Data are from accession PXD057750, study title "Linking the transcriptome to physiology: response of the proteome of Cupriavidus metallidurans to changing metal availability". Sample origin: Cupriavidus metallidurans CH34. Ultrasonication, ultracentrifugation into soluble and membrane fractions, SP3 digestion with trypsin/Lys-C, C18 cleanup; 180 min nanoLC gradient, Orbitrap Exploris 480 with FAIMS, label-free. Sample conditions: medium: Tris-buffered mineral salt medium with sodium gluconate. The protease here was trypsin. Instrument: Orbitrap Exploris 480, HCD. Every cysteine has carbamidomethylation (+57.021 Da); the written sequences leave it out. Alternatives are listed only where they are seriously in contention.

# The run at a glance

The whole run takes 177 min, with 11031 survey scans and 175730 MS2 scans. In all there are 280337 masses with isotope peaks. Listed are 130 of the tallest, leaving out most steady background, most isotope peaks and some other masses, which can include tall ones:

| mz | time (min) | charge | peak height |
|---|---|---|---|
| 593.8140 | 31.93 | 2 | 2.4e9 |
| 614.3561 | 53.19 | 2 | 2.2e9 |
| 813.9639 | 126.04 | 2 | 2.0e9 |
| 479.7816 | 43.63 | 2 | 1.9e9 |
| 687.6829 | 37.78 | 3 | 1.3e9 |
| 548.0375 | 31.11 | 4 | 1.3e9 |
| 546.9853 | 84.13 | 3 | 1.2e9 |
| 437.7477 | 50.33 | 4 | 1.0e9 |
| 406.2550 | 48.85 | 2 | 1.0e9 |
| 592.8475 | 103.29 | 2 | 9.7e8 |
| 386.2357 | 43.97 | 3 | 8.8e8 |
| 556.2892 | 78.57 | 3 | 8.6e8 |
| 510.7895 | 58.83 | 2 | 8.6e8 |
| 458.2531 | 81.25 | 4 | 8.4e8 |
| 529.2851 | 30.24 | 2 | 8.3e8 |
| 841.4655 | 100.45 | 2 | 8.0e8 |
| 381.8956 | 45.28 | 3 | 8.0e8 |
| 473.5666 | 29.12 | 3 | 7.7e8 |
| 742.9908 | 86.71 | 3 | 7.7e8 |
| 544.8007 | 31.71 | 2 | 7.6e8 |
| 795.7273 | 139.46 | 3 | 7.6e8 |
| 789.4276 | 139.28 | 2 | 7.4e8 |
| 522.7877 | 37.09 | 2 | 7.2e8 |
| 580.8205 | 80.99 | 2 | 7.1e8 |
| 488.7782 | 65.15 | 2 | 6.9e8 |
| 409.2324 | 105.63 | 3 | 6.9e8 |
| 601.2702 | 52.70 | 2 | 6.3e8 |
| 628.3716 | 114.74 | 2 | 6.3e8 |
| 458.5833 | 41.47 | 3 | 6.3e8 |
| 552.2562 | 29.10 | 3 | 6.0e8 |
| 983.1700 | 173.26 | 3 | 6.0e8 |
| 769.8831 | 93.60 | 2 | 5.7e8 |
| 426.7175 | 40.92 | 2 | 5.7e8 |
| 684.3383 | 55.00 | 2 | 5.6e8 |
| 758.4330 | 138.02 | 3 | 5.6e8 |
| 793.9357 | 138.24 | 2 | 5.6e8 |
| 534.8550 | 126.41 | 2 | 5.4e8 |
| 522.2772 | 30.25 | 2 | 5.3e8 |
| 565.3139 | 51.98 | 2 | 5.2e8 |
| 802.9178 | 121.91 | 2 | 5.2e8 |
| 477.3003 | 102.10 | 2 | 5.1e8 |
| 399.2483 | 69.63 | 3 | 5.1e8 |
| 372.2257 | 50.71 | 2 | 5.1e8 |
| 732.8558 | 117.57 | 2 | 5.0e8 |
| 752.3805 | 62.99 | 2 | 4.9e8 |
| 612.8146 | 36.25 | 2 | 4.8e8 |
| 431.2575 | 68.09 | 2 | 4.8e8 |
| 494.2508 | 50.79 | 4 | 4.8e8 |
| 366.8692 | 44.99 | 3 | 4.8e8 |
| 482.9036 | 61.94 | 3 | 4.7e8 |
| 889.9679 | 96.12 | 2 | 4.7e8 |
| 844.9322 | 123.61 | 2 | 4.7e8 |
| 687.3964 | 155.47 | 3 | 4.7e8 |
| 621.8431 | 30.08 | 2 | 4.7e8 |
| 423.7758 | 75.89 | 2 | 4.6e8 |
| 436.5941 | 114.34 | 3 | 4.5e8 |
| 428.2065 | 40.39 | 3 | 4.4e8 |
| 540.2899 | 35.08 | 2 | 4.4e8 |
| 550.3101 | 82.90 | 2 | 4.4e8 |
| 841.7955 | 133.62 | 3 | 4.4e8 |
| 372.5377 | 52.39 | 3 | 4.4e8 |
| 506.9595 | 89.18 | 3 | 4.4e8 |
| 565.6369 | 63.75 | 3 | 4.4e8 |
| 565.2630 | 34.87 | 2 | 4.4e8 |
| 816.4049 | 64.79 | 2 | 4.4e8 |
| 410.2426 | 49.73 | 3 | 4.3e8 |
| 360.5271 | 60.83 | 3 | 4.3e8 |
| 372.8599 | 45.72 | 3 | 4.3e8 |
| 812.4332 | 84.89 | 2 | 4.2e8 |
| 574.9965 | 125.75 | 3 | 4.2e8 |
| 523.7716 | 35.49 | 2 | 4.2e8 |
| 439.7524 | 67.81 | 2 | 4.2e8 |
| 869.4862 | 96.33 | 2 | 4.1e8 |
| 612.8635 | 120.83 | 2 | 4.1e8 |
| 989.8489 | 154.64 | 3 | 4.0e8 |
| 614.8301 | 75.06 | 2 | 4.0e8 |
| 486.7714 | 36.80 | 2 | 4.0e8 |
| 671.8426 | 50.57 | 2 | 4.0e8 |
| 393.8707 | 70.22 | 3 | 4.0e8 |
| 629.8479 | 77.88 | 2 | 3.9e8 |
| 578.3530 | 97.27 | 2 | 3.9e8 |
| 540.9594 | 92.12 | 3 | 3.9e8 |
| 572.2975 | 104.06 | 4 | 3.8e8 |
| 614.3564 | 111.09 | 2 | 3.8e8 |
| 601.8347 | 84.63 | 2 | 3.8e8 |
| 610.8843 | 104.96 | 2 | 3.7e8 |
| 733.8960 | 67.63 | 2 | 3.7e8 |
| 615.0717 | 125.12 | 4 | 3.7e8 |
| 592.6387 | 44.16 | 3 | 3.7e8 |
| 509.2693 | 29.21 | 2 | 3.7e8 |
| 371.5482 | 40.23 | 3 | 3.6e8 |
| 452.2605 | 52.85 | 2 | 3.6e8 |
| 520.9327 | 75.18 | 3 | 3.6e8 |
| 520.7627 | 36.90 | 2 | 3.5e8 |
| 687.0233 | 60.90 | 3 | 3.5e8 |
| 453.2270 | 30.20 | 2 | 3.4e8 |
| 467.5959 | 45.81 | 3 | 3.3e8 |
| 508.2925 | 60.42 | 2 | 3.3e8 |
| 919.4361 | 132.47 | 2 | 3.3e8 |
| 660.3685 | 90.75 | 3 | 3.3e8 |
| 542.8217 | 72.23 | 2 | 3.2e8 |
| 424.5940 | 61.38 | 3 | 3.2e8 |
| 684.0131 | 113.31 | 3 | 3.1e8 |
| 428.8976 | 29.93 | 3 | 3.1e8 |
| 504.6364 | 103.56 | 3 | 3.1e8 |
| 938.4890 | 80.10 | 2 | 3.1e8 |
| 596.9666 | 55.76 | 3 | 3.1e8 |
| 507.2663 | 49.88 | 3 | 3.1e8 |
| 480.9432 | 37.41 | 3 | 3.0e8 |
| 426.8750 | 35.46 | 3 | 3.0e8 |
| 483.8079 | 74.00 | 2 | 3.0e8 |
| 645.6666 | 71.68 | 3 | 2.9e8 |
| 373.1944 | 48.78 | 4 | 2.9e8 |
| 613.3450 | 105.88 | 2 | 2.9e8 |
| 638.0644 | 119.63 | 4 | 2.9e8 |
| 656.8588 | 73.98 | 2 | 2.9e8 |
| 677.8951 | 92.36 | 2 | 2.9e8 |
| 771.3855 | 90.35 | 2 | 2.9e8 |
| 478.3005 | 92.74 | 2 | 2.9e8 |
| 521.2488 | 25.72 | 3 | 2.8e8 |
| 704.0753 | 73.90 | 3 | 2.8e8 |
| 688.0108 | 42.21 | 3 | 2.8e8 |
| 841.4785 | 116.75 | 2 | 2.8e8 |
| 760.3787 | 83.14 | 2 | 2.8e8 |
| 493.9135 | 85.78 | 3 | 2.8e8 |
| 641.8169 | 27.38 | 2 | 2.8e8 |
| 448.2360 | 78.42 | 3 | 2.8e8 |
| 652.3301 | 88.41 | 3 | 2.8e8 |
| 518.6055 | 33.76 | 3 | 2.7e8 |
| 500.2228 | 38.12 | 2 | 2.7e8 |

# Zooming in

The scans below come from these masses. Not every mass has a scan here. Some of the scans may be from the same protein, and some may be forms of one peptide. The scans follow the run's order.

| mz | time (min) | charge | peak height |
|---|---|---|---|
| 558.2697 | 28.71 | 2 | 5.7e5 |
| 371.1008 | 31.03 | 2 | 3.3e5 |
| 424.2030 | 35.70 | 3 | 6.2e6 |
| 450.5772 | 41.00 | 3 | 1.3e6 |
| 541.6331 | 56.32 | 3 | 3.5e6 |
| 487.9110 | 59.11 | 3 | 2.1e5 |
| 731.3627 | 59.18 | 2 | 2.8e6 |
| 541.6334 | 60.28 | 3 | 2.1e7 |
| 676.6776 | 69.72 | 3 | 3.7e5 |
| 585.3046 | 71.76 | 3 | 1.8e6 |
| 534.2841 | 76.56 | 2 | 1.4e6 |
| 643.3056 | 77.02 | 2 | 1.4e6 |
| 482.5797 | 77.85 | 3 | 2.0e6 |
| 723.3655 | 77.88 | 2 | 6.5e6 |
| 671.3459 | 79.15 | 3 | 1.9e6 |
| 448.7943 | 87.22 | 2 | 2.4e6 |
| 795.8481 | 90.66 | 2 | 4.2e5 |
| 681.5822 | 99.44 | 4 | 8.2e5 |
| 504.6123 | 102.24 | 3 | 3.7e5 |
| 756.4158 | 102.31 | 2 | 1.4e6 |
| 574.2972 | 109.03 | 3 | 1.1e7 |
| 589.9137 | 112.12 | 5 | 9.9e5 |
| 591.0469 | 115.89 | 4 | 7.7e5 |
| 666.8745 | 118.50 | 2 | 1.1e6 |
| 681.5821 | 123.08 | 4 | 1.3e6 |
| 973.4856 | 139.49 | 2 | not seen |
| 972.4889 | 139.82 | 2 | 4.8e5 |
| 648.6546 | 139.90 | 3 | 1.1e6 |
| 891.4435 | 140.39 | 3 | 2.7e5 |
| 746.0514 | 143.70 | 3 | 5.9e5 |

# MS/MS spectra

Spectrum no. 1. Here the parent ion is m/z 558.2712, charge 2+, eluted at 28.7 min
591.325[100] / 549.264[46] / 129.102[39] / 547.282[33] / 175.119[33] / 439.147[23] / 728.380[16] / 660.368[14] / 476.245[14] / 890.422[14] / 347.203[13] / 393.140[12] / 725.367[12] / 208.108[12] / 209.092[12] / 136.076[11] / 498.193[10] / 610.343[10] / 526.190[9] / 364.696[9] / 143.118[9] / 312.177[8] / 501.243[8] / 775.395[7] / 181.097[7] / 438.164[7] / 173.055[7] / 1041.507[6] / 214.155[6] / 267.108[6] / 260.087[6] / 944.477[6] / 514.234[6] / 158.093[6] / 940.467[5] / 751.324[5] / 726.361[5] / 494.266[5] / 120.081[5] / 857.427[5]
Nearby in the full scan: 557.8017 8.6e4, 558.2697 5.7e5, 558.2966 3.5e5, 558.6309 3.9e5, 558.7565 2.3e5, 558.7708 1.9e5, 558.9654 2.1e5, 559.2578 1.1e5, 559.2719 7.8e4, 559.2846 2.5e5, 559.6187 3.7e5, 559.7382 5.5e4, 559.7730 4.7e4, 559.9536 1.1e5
Candidates:
1. QPDDLAEATR 99%
Protein: Alpha-methylacyl-CoA racemase (Rmet_2692, Q1LJW1)
Interpreted peaks: [(175.119, "y1"), (347.203, "y3"), (476.245, "y4"), (547.282, "y5"), (660.368, "y6"), (775.395, "y7"), (890.422, "y8"), (158.093, "y1-NH3"), (208.108, "b2-H2O"), (209.092, "b2-NH3"), (438.164, "b4-H2O"), (439.147, "b4-NH3"), (751.324, "b7-H2O"), (549.264, "parent-H2O^2")]

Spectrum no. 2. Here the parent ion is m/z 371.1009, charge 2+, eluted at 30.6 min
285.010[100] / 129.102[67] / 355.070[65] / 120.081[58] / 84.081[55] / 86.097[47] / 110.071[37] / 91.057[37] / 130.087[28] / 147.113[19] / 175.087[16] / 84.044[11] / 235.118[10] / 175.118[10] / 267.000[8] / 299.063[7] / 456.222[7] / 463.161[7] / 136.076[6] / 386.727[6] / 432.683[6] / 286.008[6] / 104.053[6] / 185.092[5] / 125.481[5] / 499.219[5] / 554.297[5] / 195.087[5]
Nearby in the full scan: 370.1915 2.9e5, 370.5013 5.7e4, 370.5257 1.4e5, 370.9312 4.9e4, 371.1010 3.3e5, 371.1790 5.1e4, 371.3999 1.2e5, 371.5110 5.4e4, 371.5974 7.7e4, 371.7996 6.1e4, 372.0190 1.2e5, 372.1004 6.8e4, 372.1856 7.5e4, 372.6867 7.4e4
Candidates: no reliable match

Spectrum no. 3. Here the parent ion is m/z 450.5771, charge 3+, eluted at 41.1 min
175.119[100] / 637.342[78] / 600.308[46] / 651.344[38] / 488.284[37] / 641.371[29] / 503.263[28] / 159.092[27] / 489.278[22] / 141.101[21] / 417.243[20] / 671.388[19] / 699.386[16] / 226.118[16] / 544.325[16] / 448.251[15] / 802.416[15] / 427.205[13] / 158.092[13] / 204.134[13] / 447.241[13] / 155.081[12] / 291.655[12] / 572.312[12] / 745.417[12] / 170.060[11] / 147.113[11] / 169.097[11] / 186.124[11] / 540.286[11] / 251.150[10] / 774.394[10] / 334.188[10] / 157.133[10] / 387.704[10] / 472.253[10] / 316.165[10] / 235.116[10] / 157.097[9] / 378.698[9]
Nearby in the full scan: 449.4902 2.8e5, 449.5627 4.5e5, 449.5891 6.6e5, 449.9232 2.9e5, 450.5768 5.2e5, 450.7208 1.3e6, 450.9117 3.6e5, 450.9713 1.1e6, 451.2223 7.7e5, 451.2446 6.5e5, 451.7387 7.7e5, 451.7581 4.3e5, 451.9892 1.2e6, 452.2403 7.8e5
Candidates:
1. LRDSQVYALER 99%
Protein: Nicotinate phosphoribosyltransferase (pncB, Q1LKK0)
Interpreted peaks: [(175.119, "y1"), (417.243, "y3"), (488.284, "y4"), (651.344, "y5"), (472.253, "b4"), (600.308, "b5"), (699.386, "b6"), (158.092, "y1-NH3"), (291.655, "b5-H2O^2"), (572.312, "a5")]

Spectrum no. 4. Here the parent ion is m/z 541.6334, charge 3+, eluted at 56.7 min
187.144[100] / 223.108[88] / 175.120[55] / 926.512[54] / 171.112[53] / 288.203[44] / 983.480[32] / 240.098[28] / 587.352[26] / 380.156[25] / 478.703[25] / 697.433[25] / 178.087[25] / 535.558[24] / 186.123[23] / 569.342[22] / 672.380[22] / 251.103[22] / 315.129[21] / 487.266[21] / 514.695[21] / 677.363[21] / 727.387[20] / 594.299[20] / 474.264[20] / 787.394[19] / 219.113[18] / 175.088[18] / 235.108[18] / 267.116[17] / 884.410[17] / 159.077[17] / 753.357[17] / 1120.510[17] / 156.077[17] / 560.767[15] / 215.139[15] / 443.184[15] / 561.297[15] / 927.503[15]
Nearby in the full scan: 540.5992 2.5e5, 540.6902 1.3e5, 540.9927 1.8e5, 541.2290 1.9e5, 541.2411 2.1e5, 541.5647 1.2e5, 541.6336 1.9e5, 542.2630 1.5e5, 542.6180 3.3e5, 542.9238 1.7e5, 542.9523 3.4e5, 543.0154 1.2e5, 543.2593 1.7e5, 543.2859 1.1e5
Candidates:
1. VAVADQLGGDKPSPLR 90%
Protein: Alpha-methylacyl-CoA racemase (Rmet_2692, Q1LJW1)
Interpreted peaks: [(175.120, "y1"), (288.203, "y2"), (569.342, "y5"), (697.433, "y6"), (926.512, "y9"), (677.363, "y13^2"), (171.112, "b2"), (315.129, "internal ADQ")]

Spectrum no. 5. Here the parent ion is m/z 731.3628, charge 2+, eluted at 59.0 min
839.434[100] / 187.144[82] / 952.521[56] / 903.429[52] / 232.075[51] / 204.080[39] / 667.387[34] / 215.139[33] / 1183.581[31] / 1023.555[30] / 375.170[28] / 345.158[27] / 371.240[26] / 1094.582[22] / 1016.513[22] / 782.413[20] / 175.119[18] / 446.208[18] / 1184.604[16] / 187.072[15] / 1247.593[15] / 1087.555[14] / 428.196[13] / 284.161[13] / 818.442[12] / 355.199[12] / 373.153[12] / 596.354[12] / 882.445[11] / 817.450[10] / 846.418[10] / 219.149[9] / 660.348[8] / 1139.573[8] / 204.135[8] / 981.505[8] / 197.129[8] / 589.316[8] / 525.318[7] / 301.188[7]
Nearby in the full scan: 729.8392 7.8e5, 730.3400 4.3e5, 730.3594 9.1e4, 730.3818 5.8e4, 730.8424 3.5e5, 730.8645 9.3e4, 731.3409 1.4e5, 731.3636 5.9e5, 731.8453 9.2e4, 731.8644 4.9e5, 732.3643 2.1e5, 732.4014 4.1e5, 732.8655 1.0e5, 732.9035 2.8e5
Candidates:
1. TICALGDAAAM[+15.9949]PVR 99%
Protein: NADH-quinone oxidoreductase subunit F (nuoF, Q1LPV8)
Interpreted peaks: [(175.119, "y1"), (371.240, "y3"), (589.316, "y5"), (660.348, "y6"), (846.418, "y8"), (903.429, "y9"), (1016.513, "y10"), (1087.555, "y11"), (1247.593, "y12"), (215.139, "b2"), (375.170, "b3"), (446.208, "b4"), (525.318, "y5-CH4SO"), (596.354, "y6-CH4SO"), (667.387, "y7-CH4SO"), (782.413, "y8-CH4SO"), (839.434, "y9-CH4SO"), (952.521, "y10-CH4SO"), (1023.555, "y11-CH4SO"), (1183.581, "y12-CH4SO"), (197.129, "b2-H2O"), (428.196, "b4-H2O"), (187.144, "a2"), (345.158, "internal ICA")]

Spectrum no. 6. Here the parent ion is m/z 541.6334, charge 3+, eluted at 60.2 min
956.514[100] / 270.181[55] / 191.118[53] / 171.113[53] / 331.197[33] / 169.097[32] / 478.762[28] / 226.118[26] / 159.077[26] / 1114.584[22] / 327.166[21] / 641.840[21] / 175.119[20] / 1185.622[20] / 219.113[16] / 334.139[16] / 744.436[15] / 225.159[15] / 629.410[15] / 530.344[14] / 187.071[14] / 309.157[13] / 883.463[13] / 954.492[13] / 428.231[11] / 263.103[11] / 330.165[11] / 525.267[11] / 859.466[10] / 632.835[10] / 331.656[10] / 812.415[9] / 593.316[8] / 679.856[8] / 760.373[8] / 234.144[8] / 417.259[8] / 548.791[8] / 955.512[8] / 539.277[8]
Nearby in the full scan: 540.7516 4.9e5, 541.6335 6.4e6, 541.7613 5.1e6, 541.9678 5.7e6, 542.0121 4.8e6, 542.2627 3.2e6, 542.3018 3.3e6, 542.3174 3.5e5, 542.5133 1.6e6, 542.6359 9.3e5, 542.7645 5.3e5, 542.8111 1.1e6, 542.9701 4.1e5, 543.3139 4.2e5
Candidates:
1. VAVADQLGGDKPSPLR 90%
Protein: Alpha-methylacyl-CoA racemase (Rmet_2692, Q1LJW1)
Interpreted peaks: [(175.119, "y1"), (641.840, "y12^2"), (171.113, "b2"), (270.181, "b3"), (632.835, "y12-H2O^2")]

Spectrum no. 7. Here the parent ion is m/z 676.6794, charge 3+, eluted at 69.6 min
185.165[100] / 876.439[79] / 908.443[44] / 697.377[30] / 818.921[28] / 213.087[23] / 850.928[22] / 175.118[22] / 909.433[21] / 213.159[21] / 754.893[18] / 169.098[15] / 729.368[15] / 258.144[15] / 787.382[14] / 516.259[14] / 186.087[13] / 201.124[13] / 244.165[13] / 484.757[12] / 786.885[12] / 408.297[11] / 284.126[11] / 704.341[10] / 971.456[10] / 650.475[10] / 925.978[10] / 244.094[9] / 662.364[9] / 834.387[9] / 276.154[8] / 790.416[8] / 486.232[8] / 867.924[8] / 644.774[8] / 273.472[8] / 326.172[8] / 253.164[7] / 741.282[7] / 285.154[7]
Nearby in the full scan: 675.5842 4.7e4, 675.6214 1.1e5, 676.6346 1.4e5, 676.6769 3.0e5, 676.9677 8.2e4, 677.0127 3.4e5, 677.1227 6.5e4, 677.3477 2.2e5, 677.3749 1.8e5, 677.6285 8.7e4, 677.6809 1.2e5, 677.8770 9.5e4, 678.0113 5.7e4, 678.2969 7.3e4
Candidates:
1. LVDGADALIEGNRPGVM[+15.9949]ER 90%
Protein: Alpha-methylacyl-CoA racemase (Rmet_2692, Q1LJW1)
Interpreted peaks: [(175.118, "y1"), (704.341, "y6"), (516.259, "y9^2"), (729.368, "y13^2"), (786.885, "y14^2"), (850.928, "y16^2"), (908.443, "y17^2"), (213.159, "b2"), (697.377, "y13-CH4SO^2"), (754.893, "y14-CH4SO^2"), (818.921, "y16-CH4SO^2"), (876.439, "y17-CH4SO^2"), (185.165, "a2"), (244.094, "internal DGA"), (787.382, "y14^2 isotope")]

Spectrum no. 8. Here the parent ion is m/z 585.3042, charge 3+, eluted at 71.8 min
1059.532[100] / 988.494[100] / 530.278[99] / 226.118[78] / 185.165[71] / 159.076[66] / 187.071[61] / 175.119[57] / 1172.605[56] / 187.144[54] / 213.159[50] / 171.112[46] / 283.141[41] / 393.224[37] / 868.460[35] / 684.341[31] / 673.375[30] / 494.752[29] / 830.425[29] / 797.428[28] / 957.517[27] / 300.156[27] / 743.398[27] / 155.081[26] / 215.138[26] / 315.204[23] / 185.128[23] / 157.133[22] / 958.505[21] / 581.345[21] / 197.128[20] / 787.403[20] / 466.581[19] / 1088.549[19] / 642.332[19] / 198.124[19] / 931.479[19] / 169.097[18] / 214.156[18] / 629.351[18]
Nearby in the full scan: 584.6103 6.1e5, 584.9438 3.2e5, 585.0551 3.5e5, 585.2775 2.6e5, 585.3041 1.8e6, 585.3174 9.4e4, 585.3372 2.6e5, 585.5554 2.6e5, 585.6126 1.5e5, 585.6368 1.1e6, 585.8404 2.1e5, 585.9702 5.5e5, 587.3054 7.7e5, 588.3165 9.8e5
Candidates:
1. DAIGPQLAGTSNVHFAR 99%
Protein: Nicotinate phosphoribosyltransferase (pncB, Q1LKK0)
Interpreted peaks: [(175.119, "y1"), (393.224, "y3"), (530.278, "y4"), (629.351, "y5"), (743.398, "y6"), (830.425, "y7"), (931.479, "y8"), (988.494, "y9"), (494.752, "y9^2"), (1059.532, "y10"), (1172.605, "y11"), (187.071, "b2"), (300.156, "b3"), (642.332, "y12-NH3^2"), (159.076, "a2"), (155.081, "internal GP"), (157.133, "internal AI-CO"), (171.112, "internal IG"), (185.128, "internal AI"), (198.124, "internal PQ-CO"), (226.118, "internal PQ"), (283.141, "internal GPQ")]

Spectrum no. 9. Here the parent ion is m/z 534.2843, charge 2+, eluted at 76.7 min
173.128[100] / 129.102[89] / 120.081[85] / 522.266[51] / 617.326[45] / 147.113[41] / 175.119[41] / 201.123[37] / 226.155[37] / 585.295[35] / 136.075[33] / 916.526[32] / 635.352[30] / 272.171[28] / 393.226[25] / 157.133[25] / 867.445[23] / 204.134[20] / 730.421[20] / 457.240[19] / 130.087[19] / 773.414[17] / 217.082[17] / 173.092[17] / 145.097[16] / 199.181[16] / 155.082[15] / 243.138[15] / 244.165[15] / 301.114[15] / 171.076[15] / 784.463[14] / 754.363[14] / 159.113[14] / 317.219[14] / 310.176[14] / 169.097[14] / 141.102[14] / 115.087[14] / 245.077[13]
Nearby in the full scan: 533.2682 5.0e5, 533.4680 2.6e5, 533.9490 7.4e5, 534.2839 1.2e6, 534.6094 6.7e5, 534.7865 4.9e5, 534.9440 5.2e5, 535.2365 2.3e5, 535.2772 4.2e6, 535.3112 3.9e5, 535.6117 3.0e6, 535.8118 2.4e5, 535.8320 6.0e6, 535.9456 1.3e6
Candidates:
1. SLLDTDLYK 80%
2. something unlisted 20%
Protein: Nicotinate phosphoribosyltransferase (pncB, Q1LKK0), if the peptide is right
Interpreted peaks: [(147.113, "y1"), (310.176, "y2"), (754.363, "y6"), (867.445, "y7"), (201.123, "b2"), (129.102, "y1-H2O"), (130.087, "y1-NH3"), (173.128, "a2"), (136.075, "Imm-Y")]

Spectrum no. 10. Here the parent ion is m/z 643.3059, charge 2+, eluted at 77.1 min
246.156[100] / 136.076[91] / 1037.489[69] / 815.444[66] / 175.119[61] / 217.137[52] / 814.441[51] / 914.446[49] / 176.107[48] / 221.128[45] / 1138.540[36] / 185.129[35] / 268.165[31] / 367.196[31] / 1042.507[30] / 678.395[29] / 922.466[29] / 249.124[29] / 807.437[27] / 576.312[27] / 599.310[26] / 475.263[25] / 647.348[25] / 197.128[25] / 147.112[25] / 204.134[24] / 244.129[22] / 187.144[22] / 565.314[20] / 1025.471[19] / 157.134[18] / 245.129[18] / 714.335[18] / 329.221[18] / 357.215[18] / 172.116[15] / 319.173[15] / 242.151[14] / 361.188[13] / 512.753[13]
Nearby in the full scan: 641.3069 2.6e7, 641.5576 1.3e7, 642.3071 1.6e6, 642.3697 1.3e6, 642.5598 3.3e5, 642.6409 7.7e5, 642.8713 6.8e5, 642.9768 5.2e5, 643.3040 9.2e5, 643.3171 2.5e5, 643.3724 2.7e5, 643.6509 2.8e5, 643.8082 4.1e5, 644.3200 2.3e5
Candidates:
1. FTDDELNYLR 99%
Protein: Nicotinate phosphoribosyltransferase (pncB, Q1LKK0)
Interpreted peaks: [(175.119, "y1"), (565.314, "y4"), (678.395, "y5"), (807.437, "y6"), (922.466, "y7"), (1037.489, "y8"), (1138.540, "y9"), (249.124, "b2"), (221.128, "a2"), (136.076, "Imm-Y")]

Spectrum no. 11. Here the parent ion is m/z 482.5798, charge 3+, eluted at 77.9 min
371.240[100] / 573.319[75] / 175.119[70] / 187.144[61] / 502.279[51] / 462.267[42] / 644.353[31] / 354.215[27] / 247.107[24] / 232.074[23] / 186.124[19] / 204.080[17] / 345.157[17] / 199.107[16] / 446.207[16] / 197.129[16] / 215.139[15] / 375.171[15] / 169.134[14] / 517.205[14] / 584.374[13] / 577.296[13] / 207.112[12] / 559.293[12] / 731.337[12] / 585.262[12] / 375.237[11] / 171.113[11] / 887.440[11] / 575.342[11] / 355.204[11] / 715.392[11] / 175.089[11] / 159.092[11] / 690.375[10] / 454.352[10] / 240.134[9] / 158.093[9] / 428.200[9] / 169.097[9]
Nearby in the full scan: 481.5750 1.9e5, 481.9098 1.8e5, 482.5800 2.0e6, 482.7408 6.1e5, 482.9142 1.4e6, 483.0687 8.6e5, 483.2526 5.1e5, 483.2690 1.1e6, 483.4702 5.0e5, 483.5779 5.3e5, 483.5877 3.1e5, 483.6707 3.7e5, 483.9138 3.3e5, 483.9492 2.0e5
Against scan 5, the neutral mass is about 15.99 Da lighter. Recurring here: scan 5's b2, b3, b4, y1 and y3. Moved by the same mass: that scan's y5 to 573.319, y6 to 644.353, y9 to 887.440.
Candidates:
1. TICALGDAAAMPVR 99%
Protein: NADH-quinone oxidoreductase subunit F (nuoF, Q1LPV8)
Interpreted peaks: [(175.119, "y1"), (371.240, "y3"), (186.124, "y3^2"), (502.279, "y4"), (573.319, "y5"), (644.353, "y6"), (715.392, "y7"), (887.440, "y9"), (215.139, "b2"), (375.171, "b3"), (446.207, "b4"), (559.293, "b5"), (731.337, "b7"), (158.093, "y1-NH3"), (354.215, "y3-NH3"), (197.129, "b2-H2O"), (428.200, "b4-H2O"), (187.144, "a2"), (171.113, "internal LG"), (204.080, "internal CA-CO"), (232.074, "internal CA"), (345.157, "internal ICA")]

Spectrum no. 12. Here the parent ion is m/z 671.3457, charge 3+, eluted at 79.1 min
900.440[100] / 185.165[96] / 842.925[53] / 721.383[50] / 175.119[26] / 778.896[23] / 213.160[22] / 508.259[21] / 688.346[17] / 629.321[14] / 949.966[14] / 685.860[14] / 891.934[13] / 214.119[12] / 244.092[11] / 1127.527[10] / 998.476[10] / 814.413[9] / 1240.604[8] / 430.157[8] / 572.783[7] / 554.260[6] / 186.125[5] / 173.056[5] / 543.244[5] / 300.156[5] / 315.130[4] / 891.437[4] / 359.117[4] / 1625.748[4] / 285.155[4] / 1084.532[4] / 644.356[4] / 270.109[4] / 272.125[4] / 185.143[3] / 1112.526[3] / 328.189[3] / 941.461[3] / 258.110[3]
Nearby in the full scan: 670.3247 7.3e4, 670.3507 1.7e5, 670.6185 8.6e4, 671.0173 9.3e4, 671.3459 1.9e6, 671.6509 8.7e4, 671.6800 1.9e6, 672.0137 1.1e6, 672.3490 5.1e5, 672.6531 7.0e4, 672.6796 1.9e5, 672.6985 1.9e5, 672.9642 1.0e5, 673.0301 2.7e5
Against scan 7, the neutral mass is about 16.00 Da lighter. Recurring here: that scan's b2 and y1. Moved by the same mass, divided by the ion's charge: that scan's y6 to 688.346, y9^2 to 508.259, y13^2 to 721.383, y14^2 to 778.896, y16^2 to 842.925.
Candidates:
1. LVDGADALIEGNRPGVMER 99%
Protein: Alpha-methylacyl-CoA racemase (Rmet_2692, Q1LJW1)
Interpreted peaks: [(175.119, "y1"), (688.346, "y6"), (508.259, "y9^2"), (572.783, "y10^2"), (629.321, "y11^2"), (685.860, "y12^2"), (721.383, "y13^2"), (778.896, "y14^2"), (814.413, "y15^2"), (842.925, "y16^2"), (900.440, "y17^2"), (949.966, "y18^2"), (213.160, "b2"), (328.189, "b3"), (941.461, "y8-NH3"), (998.476, "y9-NH3"), (1127.527, "y10-NH3"), (1240.604, "y11-NH3"), (891.437, "y17-H2O^2"), (891.934, "y17-NH3^2"), (185.165, "a2"), (173.056, "internal DG"), (244.092, "internal DGA"), (258.110, "internal ADA"), (272.125, "internal VDG"), (300.156, "internal DAL"), (315.130, "internal GADA"), (359.117, "internal DGAD")]

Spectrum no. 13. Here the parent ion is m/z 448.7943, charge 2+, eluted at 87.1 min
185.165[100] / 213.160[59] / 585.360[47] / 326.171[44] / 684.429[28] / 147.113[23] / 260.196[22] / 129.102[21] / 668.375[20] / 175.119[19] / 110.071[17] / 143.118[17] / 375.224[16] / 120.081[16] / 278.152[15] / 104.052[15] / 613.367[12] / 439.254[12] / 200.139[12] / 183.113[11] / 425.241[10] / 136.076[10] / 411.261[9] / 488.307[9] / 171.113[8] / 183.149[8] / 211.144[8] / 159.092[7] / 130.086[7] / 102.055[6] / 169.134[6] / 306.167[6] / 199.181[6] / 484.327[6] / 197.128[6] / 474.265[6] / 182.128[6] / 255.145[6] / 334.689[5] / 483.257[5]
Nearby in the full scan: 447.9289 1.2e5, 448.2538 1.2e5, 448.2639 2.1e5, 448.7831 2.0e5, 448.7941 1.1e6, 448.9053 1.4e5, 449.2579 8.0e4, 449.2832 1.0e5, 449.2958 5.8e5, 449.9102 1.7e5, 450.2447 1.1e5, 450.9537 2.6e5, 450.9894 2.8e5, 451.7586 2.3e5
Candidates:
1. VIVPLDLK 99%
Protein: Alpha-methylacyl-CoA racemase (Rmet_2692, Q1LJW1)
Interpreted peaks: [(147.113, "y1"), (260.196, "y2"), (375.224, "y3"), (488.307, "y4"), (585.360, "y5"), (684.429, "y6"), (213.160, "b2"), (129.102, "y1-H2O"), (130.086, "y1-NH3"), (185.165, "a2"), (169.134, "internal VP-CO"), (183.149, "internal PL-CO"), (197.128, "internal VP"), (211.144, "internal PL"), (326.171, "internal PLD"), (425.241, "internal VPLD"), (439.254, "internal PLDL")]

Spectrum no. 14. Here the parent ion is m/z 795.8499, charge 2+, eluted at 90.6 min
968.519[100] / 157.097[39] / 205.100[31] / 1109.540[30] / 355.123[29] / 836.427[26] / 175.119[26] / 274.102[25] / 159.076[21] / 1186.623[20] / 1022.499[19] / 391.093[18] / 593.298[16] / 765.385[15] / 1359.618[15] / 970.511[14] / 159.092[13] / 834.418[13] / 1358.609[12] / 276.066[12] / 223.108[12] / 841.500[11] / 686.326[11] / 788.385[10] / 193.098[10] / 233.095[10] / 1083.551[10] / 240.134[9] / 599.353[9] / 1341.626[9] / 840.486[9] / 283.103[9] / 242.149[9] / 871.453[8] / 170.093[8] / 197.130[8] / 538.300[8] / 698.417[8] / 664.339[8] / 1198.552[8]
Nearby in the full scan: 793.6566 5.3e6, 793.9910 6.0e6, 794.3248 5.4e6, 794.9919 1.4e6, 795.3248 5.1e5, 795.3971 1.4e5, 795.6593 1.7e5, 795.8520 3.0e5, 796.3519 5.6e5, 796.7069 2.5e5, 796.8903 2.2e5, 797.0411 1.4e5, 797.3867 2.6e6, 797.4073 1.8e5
Candidates:
1. TMCDDPGYLSYLR 99%
Protein: Nicotinate phosphoribosyltransferase (pncB, Q1LKK0)
Interpreted peaks: [(175.119, "y1"), (538.300, "y4"), (871.453, "y7"), (968.519, "y8"), (1083.551, "y9"), (1198.552, "y10"), (1358.609, "y11"), (233.095, "b2"), (205.100, "a2"), (391.093, "internal CDD"), (1359.618, "y11 isotope")]

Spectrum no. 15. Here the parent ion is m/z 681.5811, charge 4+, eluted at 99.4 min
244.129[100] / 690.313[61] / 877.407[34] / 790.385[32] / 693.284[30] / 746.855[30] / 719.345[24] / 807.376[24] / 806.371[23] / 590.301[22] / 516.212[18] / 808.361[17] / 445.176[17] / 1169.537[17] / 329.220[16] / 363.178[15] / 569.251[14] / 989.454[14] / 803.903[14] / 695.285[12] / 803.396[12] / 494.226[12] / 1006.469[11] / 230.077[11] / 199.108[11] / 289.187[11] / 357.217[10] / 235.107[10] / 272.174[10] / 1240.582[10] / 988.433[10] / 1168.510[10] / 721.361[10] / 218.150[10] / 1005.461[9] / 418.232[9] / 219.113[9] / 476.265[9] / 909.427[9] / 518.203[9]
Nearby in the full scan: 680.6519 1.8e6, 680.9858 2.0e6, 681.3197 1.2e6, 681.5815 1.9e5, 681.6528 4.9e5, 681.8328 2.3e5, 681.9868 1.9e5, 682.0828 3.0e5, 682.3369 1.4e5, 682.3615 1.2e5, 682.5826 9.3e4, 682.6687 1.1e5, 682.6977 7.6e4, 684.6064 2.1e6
Candidates:
1. IEHGEGRQEDLDLLN[+0.9840]NVAENIMGR 50%
2. IEHGEGRQEDLDLLNN[+0.9840]VAENIMGR 40%
Protein: NADH-quinone oxidoreductase subunit F (nuoF, Q1LPV8)
Interpreted peaks (best match): [(363.178, "y3"), (476.265, "y4"), (590.301, "y5"), (719.345, "y6"), (790.385, "y7"), (219.113, "b4^2"), (690.313, "b12^2"), (746.855, "b13^2"), (803.396, "b14^2"), (721.361, "y13-H2O^2"), (909.427, "b16-NH3^2"), (803.903, "b14^2 isotope")]

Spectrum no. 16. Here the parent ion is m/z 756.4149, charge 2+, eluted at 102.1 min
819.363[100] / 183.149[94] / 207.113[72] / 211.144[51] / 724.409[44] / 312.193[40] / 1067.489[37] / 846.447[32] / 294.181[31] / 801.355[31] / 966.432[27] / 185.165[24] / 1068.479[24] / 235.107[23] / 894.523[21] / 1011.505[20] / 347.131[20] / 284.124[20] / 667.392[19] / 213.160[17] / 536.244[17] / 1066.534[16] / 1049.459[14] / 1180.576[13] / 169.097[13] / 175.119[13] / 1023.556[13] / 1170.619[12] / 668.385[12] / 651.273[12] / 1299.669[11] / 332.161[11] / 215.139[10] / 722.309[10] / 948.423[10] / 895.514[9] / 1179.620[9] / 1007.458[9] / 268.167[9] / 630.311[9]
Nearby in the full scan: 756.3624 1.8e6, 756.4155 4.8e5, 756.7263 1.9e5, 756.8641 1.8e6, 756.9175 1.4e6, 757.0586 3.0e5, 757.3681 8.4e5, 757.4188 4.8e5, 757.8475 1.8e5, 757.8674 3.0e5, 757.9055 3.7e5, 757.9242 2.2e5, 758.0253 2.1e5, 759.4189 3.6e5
Candidates:
1. IVEFEGIGPGPLAGR 99%
Protein: Alpha-methylacyl-CoA racemase (Rmet_2692, Q1LJW1)
Interpreted peaks: [(175.119, "y1"), (667.392, "y7"), (724.409, "y8"), (894.523, "y10"), (1023.556, "y11"), (1170.619, "y12"), (1299.669, "y13"), (213.160, "b2"), (185.165, "a2")]

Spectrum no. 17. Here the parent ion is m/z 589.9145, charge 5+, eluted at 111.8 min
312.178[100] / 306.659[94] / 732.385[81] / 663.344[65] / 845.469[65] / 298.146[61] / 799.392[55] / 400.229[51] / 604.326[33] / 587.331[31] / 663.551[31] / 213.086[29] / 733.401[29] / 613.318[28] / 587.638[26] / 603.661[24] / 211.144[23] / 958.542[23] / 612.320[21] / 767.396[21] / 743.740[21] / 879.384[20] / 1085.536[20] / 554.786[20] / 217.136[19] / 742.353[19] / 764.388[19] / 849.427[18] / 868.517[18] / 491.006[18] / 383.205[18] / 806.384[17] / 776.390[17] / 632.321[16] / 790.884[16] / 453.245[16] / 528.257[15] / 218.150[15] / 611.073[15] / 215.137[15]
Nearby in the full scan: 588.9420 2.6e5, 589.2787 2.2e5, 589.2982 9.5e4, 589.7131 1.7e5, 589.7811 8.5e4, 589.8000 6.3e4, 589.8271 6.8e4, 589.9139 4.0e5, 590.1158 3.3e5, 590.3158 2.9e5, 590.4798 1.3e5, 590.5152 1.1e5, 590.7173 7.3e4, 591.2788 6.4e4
Candidates: unidentified

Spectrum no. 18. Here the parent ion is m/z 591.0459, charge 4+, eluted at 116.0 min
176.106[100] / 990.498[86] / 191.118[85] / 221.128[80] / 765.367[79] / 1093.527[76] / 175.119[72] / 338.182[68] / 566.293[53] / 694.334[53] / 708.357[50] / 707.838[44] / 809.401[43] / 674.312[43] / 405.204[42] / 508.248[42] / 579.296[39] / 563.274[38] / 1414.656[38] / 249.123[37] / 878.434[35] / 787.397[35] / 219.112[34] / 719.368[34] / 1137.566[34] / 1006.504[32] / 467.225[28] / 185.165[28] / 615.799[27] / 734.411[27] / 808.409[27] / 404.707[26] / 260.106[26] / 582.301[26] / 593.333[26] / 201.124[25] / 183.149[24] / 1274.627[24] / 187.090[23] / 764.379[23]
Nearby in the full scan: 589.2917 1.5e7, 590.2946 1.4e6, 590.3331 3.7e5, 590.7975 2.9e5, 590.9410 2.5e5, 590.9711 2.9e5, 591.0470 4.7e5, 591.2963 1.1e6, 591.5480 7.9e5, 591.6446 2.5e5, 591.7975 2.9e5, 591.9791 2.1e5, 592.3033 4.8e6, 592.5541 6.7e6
Candidates:
1. FTMMQVVLHHFPQAQVEYR 90%
Protein: Nicotinate phosphoribosyltransferase (pncB, Q1LKK0)
Interpreted peaks: [(175.119, "y1"), (338.182, "y2"), (467.225, "y3"), (566.293, "y4"), (990.498, "y8"), (1137.566, "y9"), (1274.627, "y10"), (249.123, "b2"), (221.128, "a2")]

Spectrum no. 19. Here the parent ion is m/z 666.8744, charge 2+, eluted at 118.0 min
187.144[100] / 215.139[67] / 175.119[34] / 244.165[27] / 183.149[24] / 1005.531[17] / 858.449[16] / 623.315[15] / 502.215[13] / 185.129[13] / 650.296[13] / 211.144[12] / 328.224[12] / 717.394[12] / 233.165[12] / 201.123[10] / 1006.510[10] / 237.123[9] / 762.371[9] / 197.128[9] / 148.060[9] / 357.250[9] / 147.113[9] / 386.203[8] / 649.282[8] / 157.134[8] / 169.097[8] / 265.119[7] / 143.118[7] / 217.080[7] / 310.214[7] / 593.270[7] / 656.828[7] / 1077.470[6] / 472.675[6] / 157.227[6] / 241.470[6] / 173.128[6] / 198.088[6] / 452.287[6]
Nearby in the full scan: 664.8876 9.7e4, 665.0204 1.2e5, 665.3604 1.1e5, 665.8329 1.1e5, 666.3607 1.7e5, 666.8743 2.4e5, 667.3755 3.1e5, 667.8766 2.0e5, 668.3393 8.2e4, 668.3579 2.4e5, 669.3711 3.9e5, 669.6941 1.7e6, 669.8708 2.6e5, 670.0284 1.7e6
Candidates:
1. TLIFSDALDIPK 99%
Protein: Nicotinate phosphoribosyltransferase (pncB, Q1LKK0)
Interpreted peaks: [(147.113, "y1"), (244.165, "y2"), (357.250, "y3"), (858.449, "y8"), (1005.531, "y9"), (215.139, "b2"), (328.224, "b3"), (197.128, "b2-H2O"), (310.214, "b3-H2O"), (187.144, "a2"), (157.134, "internal AL-CO"), (183.149, "internal IP-CO"), (185.129, "internal AL"), (211.144, "internal IP")]

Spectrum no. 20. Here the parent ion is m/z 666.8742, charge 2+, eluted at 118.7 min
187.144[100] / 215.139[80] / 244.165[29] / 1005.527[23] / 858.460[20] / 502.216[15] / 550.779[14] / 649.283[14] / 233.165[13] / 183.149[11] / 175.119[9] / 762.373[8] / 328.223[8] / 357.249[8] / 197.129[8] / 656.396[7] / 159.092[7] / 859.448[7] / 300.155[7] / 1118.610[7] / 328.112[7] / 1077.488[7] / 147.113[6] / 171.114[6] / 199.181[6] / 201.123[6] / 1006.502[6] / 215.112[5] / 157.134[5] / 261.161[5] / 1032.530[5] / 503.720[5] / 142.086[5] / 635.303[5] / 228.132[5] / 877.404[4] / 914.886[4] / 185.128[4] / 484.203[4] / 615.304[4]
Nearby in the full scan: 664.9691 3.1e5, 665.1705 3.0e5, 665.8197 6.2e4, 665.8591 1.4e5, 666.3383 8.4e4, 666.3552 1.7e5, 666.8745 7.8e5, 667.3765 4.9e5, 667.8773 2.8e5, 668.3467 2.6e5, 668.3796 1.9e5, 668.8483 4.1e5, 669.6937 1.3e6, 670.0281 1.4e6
Same precursor as scan 19. The peaks in common include scan 19's b2, b3, y1, y2, y3, y8 and y9.
Candidates:
1. TLIFSDALDIPK 99%
Protein: Nicotinate phosphoribosyltransferase (pncB, Q1LKK0)
Interpreted peaks: [(147.113, "y1"), (244.165, "y2"), (357.249, "y3"), (656.396, "y6"), (858.460, "y8"), (1005.527, "y9"), (1118.610, "y10"), (215.139, "b2"), (328.223, "b3"), (197.129, "b2-H2O"), (187.144, "a2"), (157.134, "internal AL-CO"), (185.128, "internal AL"), (233.165, "internal IF-CO"), (261.161, "internal IF"), (300.155, "internal DAL")]

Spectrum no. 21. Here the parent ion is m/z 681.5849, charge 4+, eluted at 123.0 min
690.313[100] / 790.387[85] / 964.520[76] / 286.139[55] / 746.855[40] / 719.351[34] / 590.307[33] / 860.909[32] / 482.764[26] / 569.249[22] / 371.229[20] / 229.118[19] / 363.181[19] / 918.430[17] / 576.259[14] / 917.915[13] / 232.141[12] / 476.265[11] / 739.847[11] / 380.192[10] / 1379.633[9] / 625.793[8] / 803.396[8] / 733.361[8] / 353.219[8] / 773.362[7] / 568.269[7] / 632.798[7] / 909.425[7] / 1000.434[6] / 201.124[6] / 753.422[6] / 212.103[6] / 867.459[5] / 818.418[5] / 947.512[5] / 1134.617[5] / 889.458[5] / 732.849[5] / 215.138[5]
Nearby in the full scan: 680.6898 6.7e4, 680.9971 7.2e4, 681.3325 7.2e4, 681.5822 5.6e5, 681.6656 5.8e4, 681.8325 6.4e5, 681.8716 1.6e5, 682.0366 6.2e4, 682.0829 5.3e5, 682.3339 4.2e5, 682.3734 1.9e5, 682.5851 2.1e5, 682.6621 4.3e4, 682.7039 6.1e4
Candidates:
1. IEHGEGRQEDLDLLN[+0.9840]NVAENIMGR 45%
2. IEHGEGRQEDLDLLNNVAENIMGR at M+1 40%
3. something unlisted 15%
Either deamidation, or the instrument picked a heavier isotope.
Protein: NADH-quinone oxidoreductase subunit F (nuoF, Q1LPV8)
Interpreted peaks (best match): [(232.141, "y2"), (363.181, "y3"), (476.265, "y4"), (590.307, "y5"), (719.351, "y6"), (790.387, "y7"), (889.458, "y8"), (380.192, "b3"), (576.259, "b10^2"), (632.798, "b11^2"), (690.313, "b12^2"), (746.855, "b13^2"), (803.396, "b14^2"), (860.909, "b15^2"), (773.362, "y7-NH3"), (909.425, "b16-NH3^2"), (215.138, "a2"), (201.124, "internal DL-CO"), (229.118, "internal DL")]

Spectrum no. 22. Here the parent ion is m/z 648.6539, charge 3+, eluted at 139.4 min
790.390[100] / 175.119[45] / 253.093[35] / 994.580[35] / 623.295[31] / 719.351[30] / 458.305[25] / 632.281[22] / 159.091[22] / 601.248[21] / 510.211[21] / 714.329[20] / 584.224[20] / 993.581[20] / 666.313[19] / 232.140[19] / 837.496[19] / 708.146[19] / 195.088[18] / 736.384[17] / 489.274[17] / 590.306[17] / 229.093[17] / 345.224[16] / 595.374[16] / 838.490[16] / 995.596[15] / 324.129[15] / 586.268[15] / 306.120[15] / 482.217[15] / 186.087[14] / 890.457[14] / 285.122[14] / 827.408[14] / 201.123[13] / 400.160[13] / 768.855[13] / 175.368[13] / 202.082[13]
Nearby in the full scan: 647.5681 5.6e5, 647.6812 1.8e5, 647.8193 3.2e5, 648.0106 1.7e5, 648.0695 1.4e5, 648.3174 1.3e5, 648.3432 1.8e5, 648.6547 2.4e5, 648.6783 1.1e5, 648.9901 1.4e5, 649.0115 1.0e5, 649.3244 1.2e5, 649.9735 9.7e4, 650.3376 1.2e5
Candidates:
1. QEDLDLLNNVAENIMGR 98%
Protein: NADH-quinone oxidoreductase subunit F (nuoF, Q1LPV8)
Interpreted peaks: [(175.119, "y1"), (232.140, "y2"), (590.306, "y5"), (719.351, "y6"), (790.390, "y7"), (601.248, "b5"), (714.329, "b6"), (827.408, "b7"), (584.224, "b5-NH3")]

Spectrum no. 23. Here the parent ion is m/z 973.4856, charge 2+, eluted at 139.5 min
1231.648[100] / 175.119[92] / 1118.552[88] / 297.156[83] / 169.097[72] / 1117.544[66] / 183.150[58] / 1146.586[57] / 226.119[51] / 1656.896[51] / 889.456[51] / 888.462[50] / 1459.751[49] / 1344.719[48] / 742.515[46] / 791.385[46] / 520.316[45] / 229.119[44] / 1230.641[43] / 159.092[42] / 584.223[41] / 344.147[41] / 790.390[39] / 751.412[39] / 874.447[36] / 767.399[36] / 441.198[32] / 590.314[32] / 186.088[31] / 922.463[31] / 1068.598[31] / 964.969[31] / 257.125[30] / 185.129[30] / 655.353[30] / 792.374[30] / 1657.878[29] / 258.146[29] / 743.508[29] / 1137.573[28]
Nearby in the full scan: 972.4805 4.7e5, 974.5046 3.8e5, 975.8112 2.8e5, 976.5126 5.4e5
Candidates:
1. QEDLDLLNNVAENIMGR at M+2 85%
2. something unlisted 15%
Protein: NADH-quinone oxidoreductase subunit F (nuoF, Q1LPV8)
Interpreted peaks: [(175.119, "y1"), (590.314, "y5"), (790.390, "y7"), (889.456, "y8"), (1117.544, "y10"), (1230.641, "y11"), (584.223, "b5-NH3"), (1118.552, "y10 isotope"), (1231.648, "y11 isotope")]

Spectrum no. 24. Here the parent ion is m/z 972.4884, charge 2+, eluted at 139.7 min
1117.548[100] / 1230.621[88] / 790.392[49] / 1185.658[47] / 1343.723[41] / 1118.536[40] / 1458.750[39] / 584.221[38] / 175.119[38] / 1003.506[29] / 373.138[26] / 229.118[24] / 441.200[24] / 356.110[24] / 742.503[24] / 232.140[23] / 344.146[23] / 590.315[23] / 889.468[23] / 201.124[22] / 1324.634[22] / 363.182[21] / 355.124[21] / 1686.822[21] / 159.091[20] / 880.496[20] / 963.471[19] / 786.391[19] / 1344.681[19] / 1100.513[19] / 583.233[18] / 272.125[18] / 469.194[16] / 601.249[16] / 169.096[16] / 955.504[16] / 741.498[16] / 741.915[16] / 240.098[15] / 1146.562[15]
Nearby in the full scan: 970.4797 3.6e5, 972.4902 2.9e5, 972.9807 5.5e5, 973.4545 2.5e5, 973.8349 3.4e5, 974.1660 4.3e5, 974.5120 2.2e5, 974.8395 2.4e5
Same neutral mass as scan 22, at another charge and at about the same time. The peaks in common include that scan's b5, y1, y2, y5 and y7.
Candidates:
1. QEDLDLLNNVAENIMGR 90%
Protein: NADH-quinone oxidoreductase subunit F (nuoF, Q1LPV8)
Interpreted peaks: [(175.119, "y1"), (232.140, "y2"), (363.182, "y3"), (590.315, "y5"), (790.392, "y7"), (889.468, "y8"), (1003.506, "y9"), (1117.548, "y10"), (1230.621, "y11"), (1343.723, "y12"), (1458.750, "y13"), (1686.822, "y15"), (373.138, "b3"), (601.249, "b5"), (1100.513, "y10-NH3"), (240.098, "b2-H2O"), (355.124, "b3-H2O"), (356.110, "b3-NH3"), (469.194, "b4-NH3"), (583.233, "b5-H2O"), (584.221, "b5-NH3"), (963.471, "parent-H2O^2"), (201.124, "internal DL-CO"), (229.118, "internal DL"), (344.146, "internal DLD")]

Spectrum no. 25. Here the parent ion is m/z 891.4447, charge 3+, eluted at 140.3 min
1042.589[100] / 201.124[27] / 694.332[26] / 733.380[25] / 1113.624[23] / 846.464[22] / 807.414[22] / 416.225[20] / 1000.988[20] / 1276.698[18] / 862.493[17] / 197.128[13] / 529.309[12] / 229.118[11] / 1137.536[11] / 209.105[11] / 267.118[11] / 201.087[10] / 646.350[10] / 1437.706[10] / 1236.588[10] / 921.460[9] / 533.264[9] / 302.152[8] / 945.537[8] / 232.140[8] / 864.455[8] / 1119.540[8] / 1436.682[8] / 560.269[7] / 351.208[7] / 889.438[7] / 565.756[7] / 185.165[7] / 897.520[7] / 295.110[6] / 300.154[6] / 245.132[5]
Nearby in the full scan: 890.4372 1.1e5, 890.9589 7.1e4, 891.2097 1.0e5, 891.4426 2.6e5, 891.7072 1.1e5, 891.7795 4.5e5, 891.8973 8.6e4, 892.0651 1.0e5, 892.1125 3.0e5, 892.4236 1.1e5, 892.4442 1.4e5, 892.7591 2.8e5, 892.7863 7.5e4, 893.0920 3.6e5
Candidates:
1. AHWDALLGGTDVCYAPVLSIAEASR 99%
Protein: Alpha-methylacyl-CoA racemase (Rmet_2692, Q1LJW1)
Interpreted peaks: [(533.264, "y5"), (646.350, "y6"), (733.380, "y7"), (846.464, "y8"), (945.537, "y9"), (1042.589, "y10"), (1113.624, "y11"), (1276.698, "y12"), (209.105, "b2"), (694.332, "b6"), (807.414, "b7"), (921.460, "b9"), (1137.536, "b11"), (1236.588, "b12"), (1119.540, "b11-H2O"), (560.269, "b11-H2O^2"), (197.128, "internal PV"), (201.087, "internal AE"), (201.124, "internal LS"), (300.154, "internal DAL")]

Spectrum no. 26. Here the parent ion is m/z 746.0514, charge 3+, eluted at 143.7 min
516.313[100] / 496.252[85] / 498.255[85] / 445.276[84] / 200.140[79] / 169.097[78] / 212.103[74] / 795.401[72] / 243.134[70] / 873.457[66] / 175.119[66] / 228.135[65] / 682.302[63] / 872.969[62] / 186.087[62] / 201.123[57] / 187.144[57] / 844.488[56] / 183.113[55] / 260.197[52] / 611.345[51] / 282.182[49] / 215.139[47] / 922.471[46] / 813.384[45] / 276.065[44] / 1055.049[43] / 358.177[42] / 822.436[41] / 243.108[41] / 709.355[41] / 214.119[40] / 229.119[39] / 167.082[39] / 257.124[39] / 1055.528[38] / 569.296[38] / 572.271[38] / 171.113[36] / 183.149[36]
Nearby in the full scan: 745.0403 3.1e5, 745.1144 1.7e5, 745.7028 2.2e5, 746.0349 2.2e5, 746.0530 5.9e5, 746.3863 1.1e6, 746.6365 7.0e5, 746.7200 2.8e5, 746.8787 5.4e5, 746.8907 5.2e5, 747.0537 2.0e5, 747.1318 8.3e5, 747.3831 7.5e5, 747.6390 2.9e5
Candidates:
1. LELLAAPPYVDCVIADYGTR 60%
2. something unlisted 40%
Protein: Nicotinate phosphoribosyltransferase (pncB, Q1LKK0), if the peptide is right
Interpreted peaks: [(175.119, "y1"), (496.252, "y4"), (795.401, "y7"), (813.384, "y14^2"), (243.134, "b2"), (215.139, "a2"), (358.177, "internal PPY"), (572.271, "internal PPYVD")]

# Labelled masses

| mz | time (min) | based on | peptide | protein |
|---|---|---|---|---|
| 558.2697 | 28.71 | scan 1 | QPDDLAEATR | Alpha-methylacyl-CoA racemase (Q1LJW1) |
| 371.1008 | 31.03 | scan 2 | no label | - |
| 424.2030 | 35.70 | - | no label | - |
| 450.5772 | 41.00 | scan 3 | LRDSQVYALER | pncB |
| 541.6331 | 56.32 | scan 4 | VAVADQLGGDKPSPLR | Alpha-methylacyl-CoA racemase (Q1LJW1) |
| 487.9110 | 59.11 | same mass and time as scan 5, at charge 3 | TICALGDAAAM[+15.9949]PVR | nuoF |
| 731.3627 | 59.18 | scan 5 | TICALGDAAAM[+15.9949]PVR | nuoF |
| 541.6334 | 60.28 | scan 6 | VAVADQLGGDKPSPLR | Alpha-methylacyl-CoA racemase (Q1LJW1) |
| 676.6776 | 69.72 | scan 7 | LVDGADALIEGNRPGVM[+15.9949]ER | Alpha-methylacyl-CoA racemase (Q1LJW1) |
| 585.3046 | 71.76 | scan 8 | DAIGPQLAGTSNVHFAR | pncB |
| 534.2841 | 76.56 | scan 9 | SLLDTDLYK (uncertain) | pncB, if the peptide is right |
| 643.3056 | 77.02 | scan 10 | FTDDELNYLR | pncB |
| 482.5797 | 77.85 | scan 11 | TICALGDAAAMPVR | nuoF |
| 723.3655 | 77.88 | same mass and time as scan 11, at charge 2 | TICALGDAAAMPVR | nuoF |
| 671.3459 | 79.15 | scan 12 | LVDGADALIEGNRPGVMER | Alpha-methylacyl-CoA racemase (Q1LJW1) |
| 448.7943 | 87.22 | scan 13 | VIVPLDLK | Alpha-methylacyl-CoA racemase (Q1LJW1) |
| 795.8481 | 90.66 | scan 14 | TMCDDPGYLSYLR | pncB |
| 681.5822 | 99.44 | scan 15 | IEHGEGRQEDLDLLN[+0.9840]NVAENIMGR (uncertain) | nuoF |
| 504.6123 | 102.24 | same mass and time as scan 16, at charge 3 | IVEFEGIGPGPLAGR | Alpha-methylacyl-CoA racemase (Q1LJW1) |
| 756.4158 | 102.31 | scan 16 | IVEFEGIGPGPLAGR | Alpha-methylacyl-CoA racemase (Q1LJW1) |
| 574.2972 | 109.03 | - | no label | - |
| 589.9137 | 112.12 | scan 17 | no label | - |
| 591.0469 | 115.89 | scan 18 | FTMMQVVLHHFPQAQVEYR | pncB |
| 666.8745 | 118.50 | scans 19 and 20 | TLIFSDALDIPK | pncB |
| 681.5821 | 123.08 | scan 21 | IEHGEGRQEDLDLLN[+0.9840]NVAENIMGR (uncertain) | nuoF |
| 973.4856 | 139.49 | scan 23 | QEDLDLLNNVAENIMGR at M+2 | nuoF |
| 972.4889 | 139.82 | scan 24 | QEDLDLLNNVAENIMGR | nuoF |
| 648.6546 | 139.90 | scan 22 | QEDLDLLNNVAENIMGR | nuoF |
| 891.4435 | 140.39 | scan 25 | AHWDALLGGTDVCYAPVLSIAEASR | Alpha-methylacyl-CoA racemase (Q1LJW1) |
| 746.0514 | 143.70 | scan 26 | LELLAAPPYVDCVIADYGTR (uncertain) | pncB, if the peptide is right |

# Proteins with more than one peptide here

- Scans 1, 4, 6, 7, 12, 13, 16 and 25: 6 peptides of Alpha-methylacyl-CoA racemase (Rmet_2692, Q1LJW1). These scans cover residues 10-24, 42-57, 61-97 and 288-312 of its 344 residues.
- Scans 3, 8, 10, 14, 18, 19 and 20: 6 peptides of Nicotinate phosphoribosyltransferase (pncB, Q1LKK0). These scans cover residues 21-39, 68-77, 195-211, 236-246, 312-323 and 378-390 of its 399 residues. Scans 9 and 26 may belong here too.
- Scans 5, 11, 15, 21, 22, 23 and 24: 3 peptides of NADH-quinone oxidoreductase subunit F (nuoF, Q1LPV8). These scans cover residues 369-406 of its 431 residues.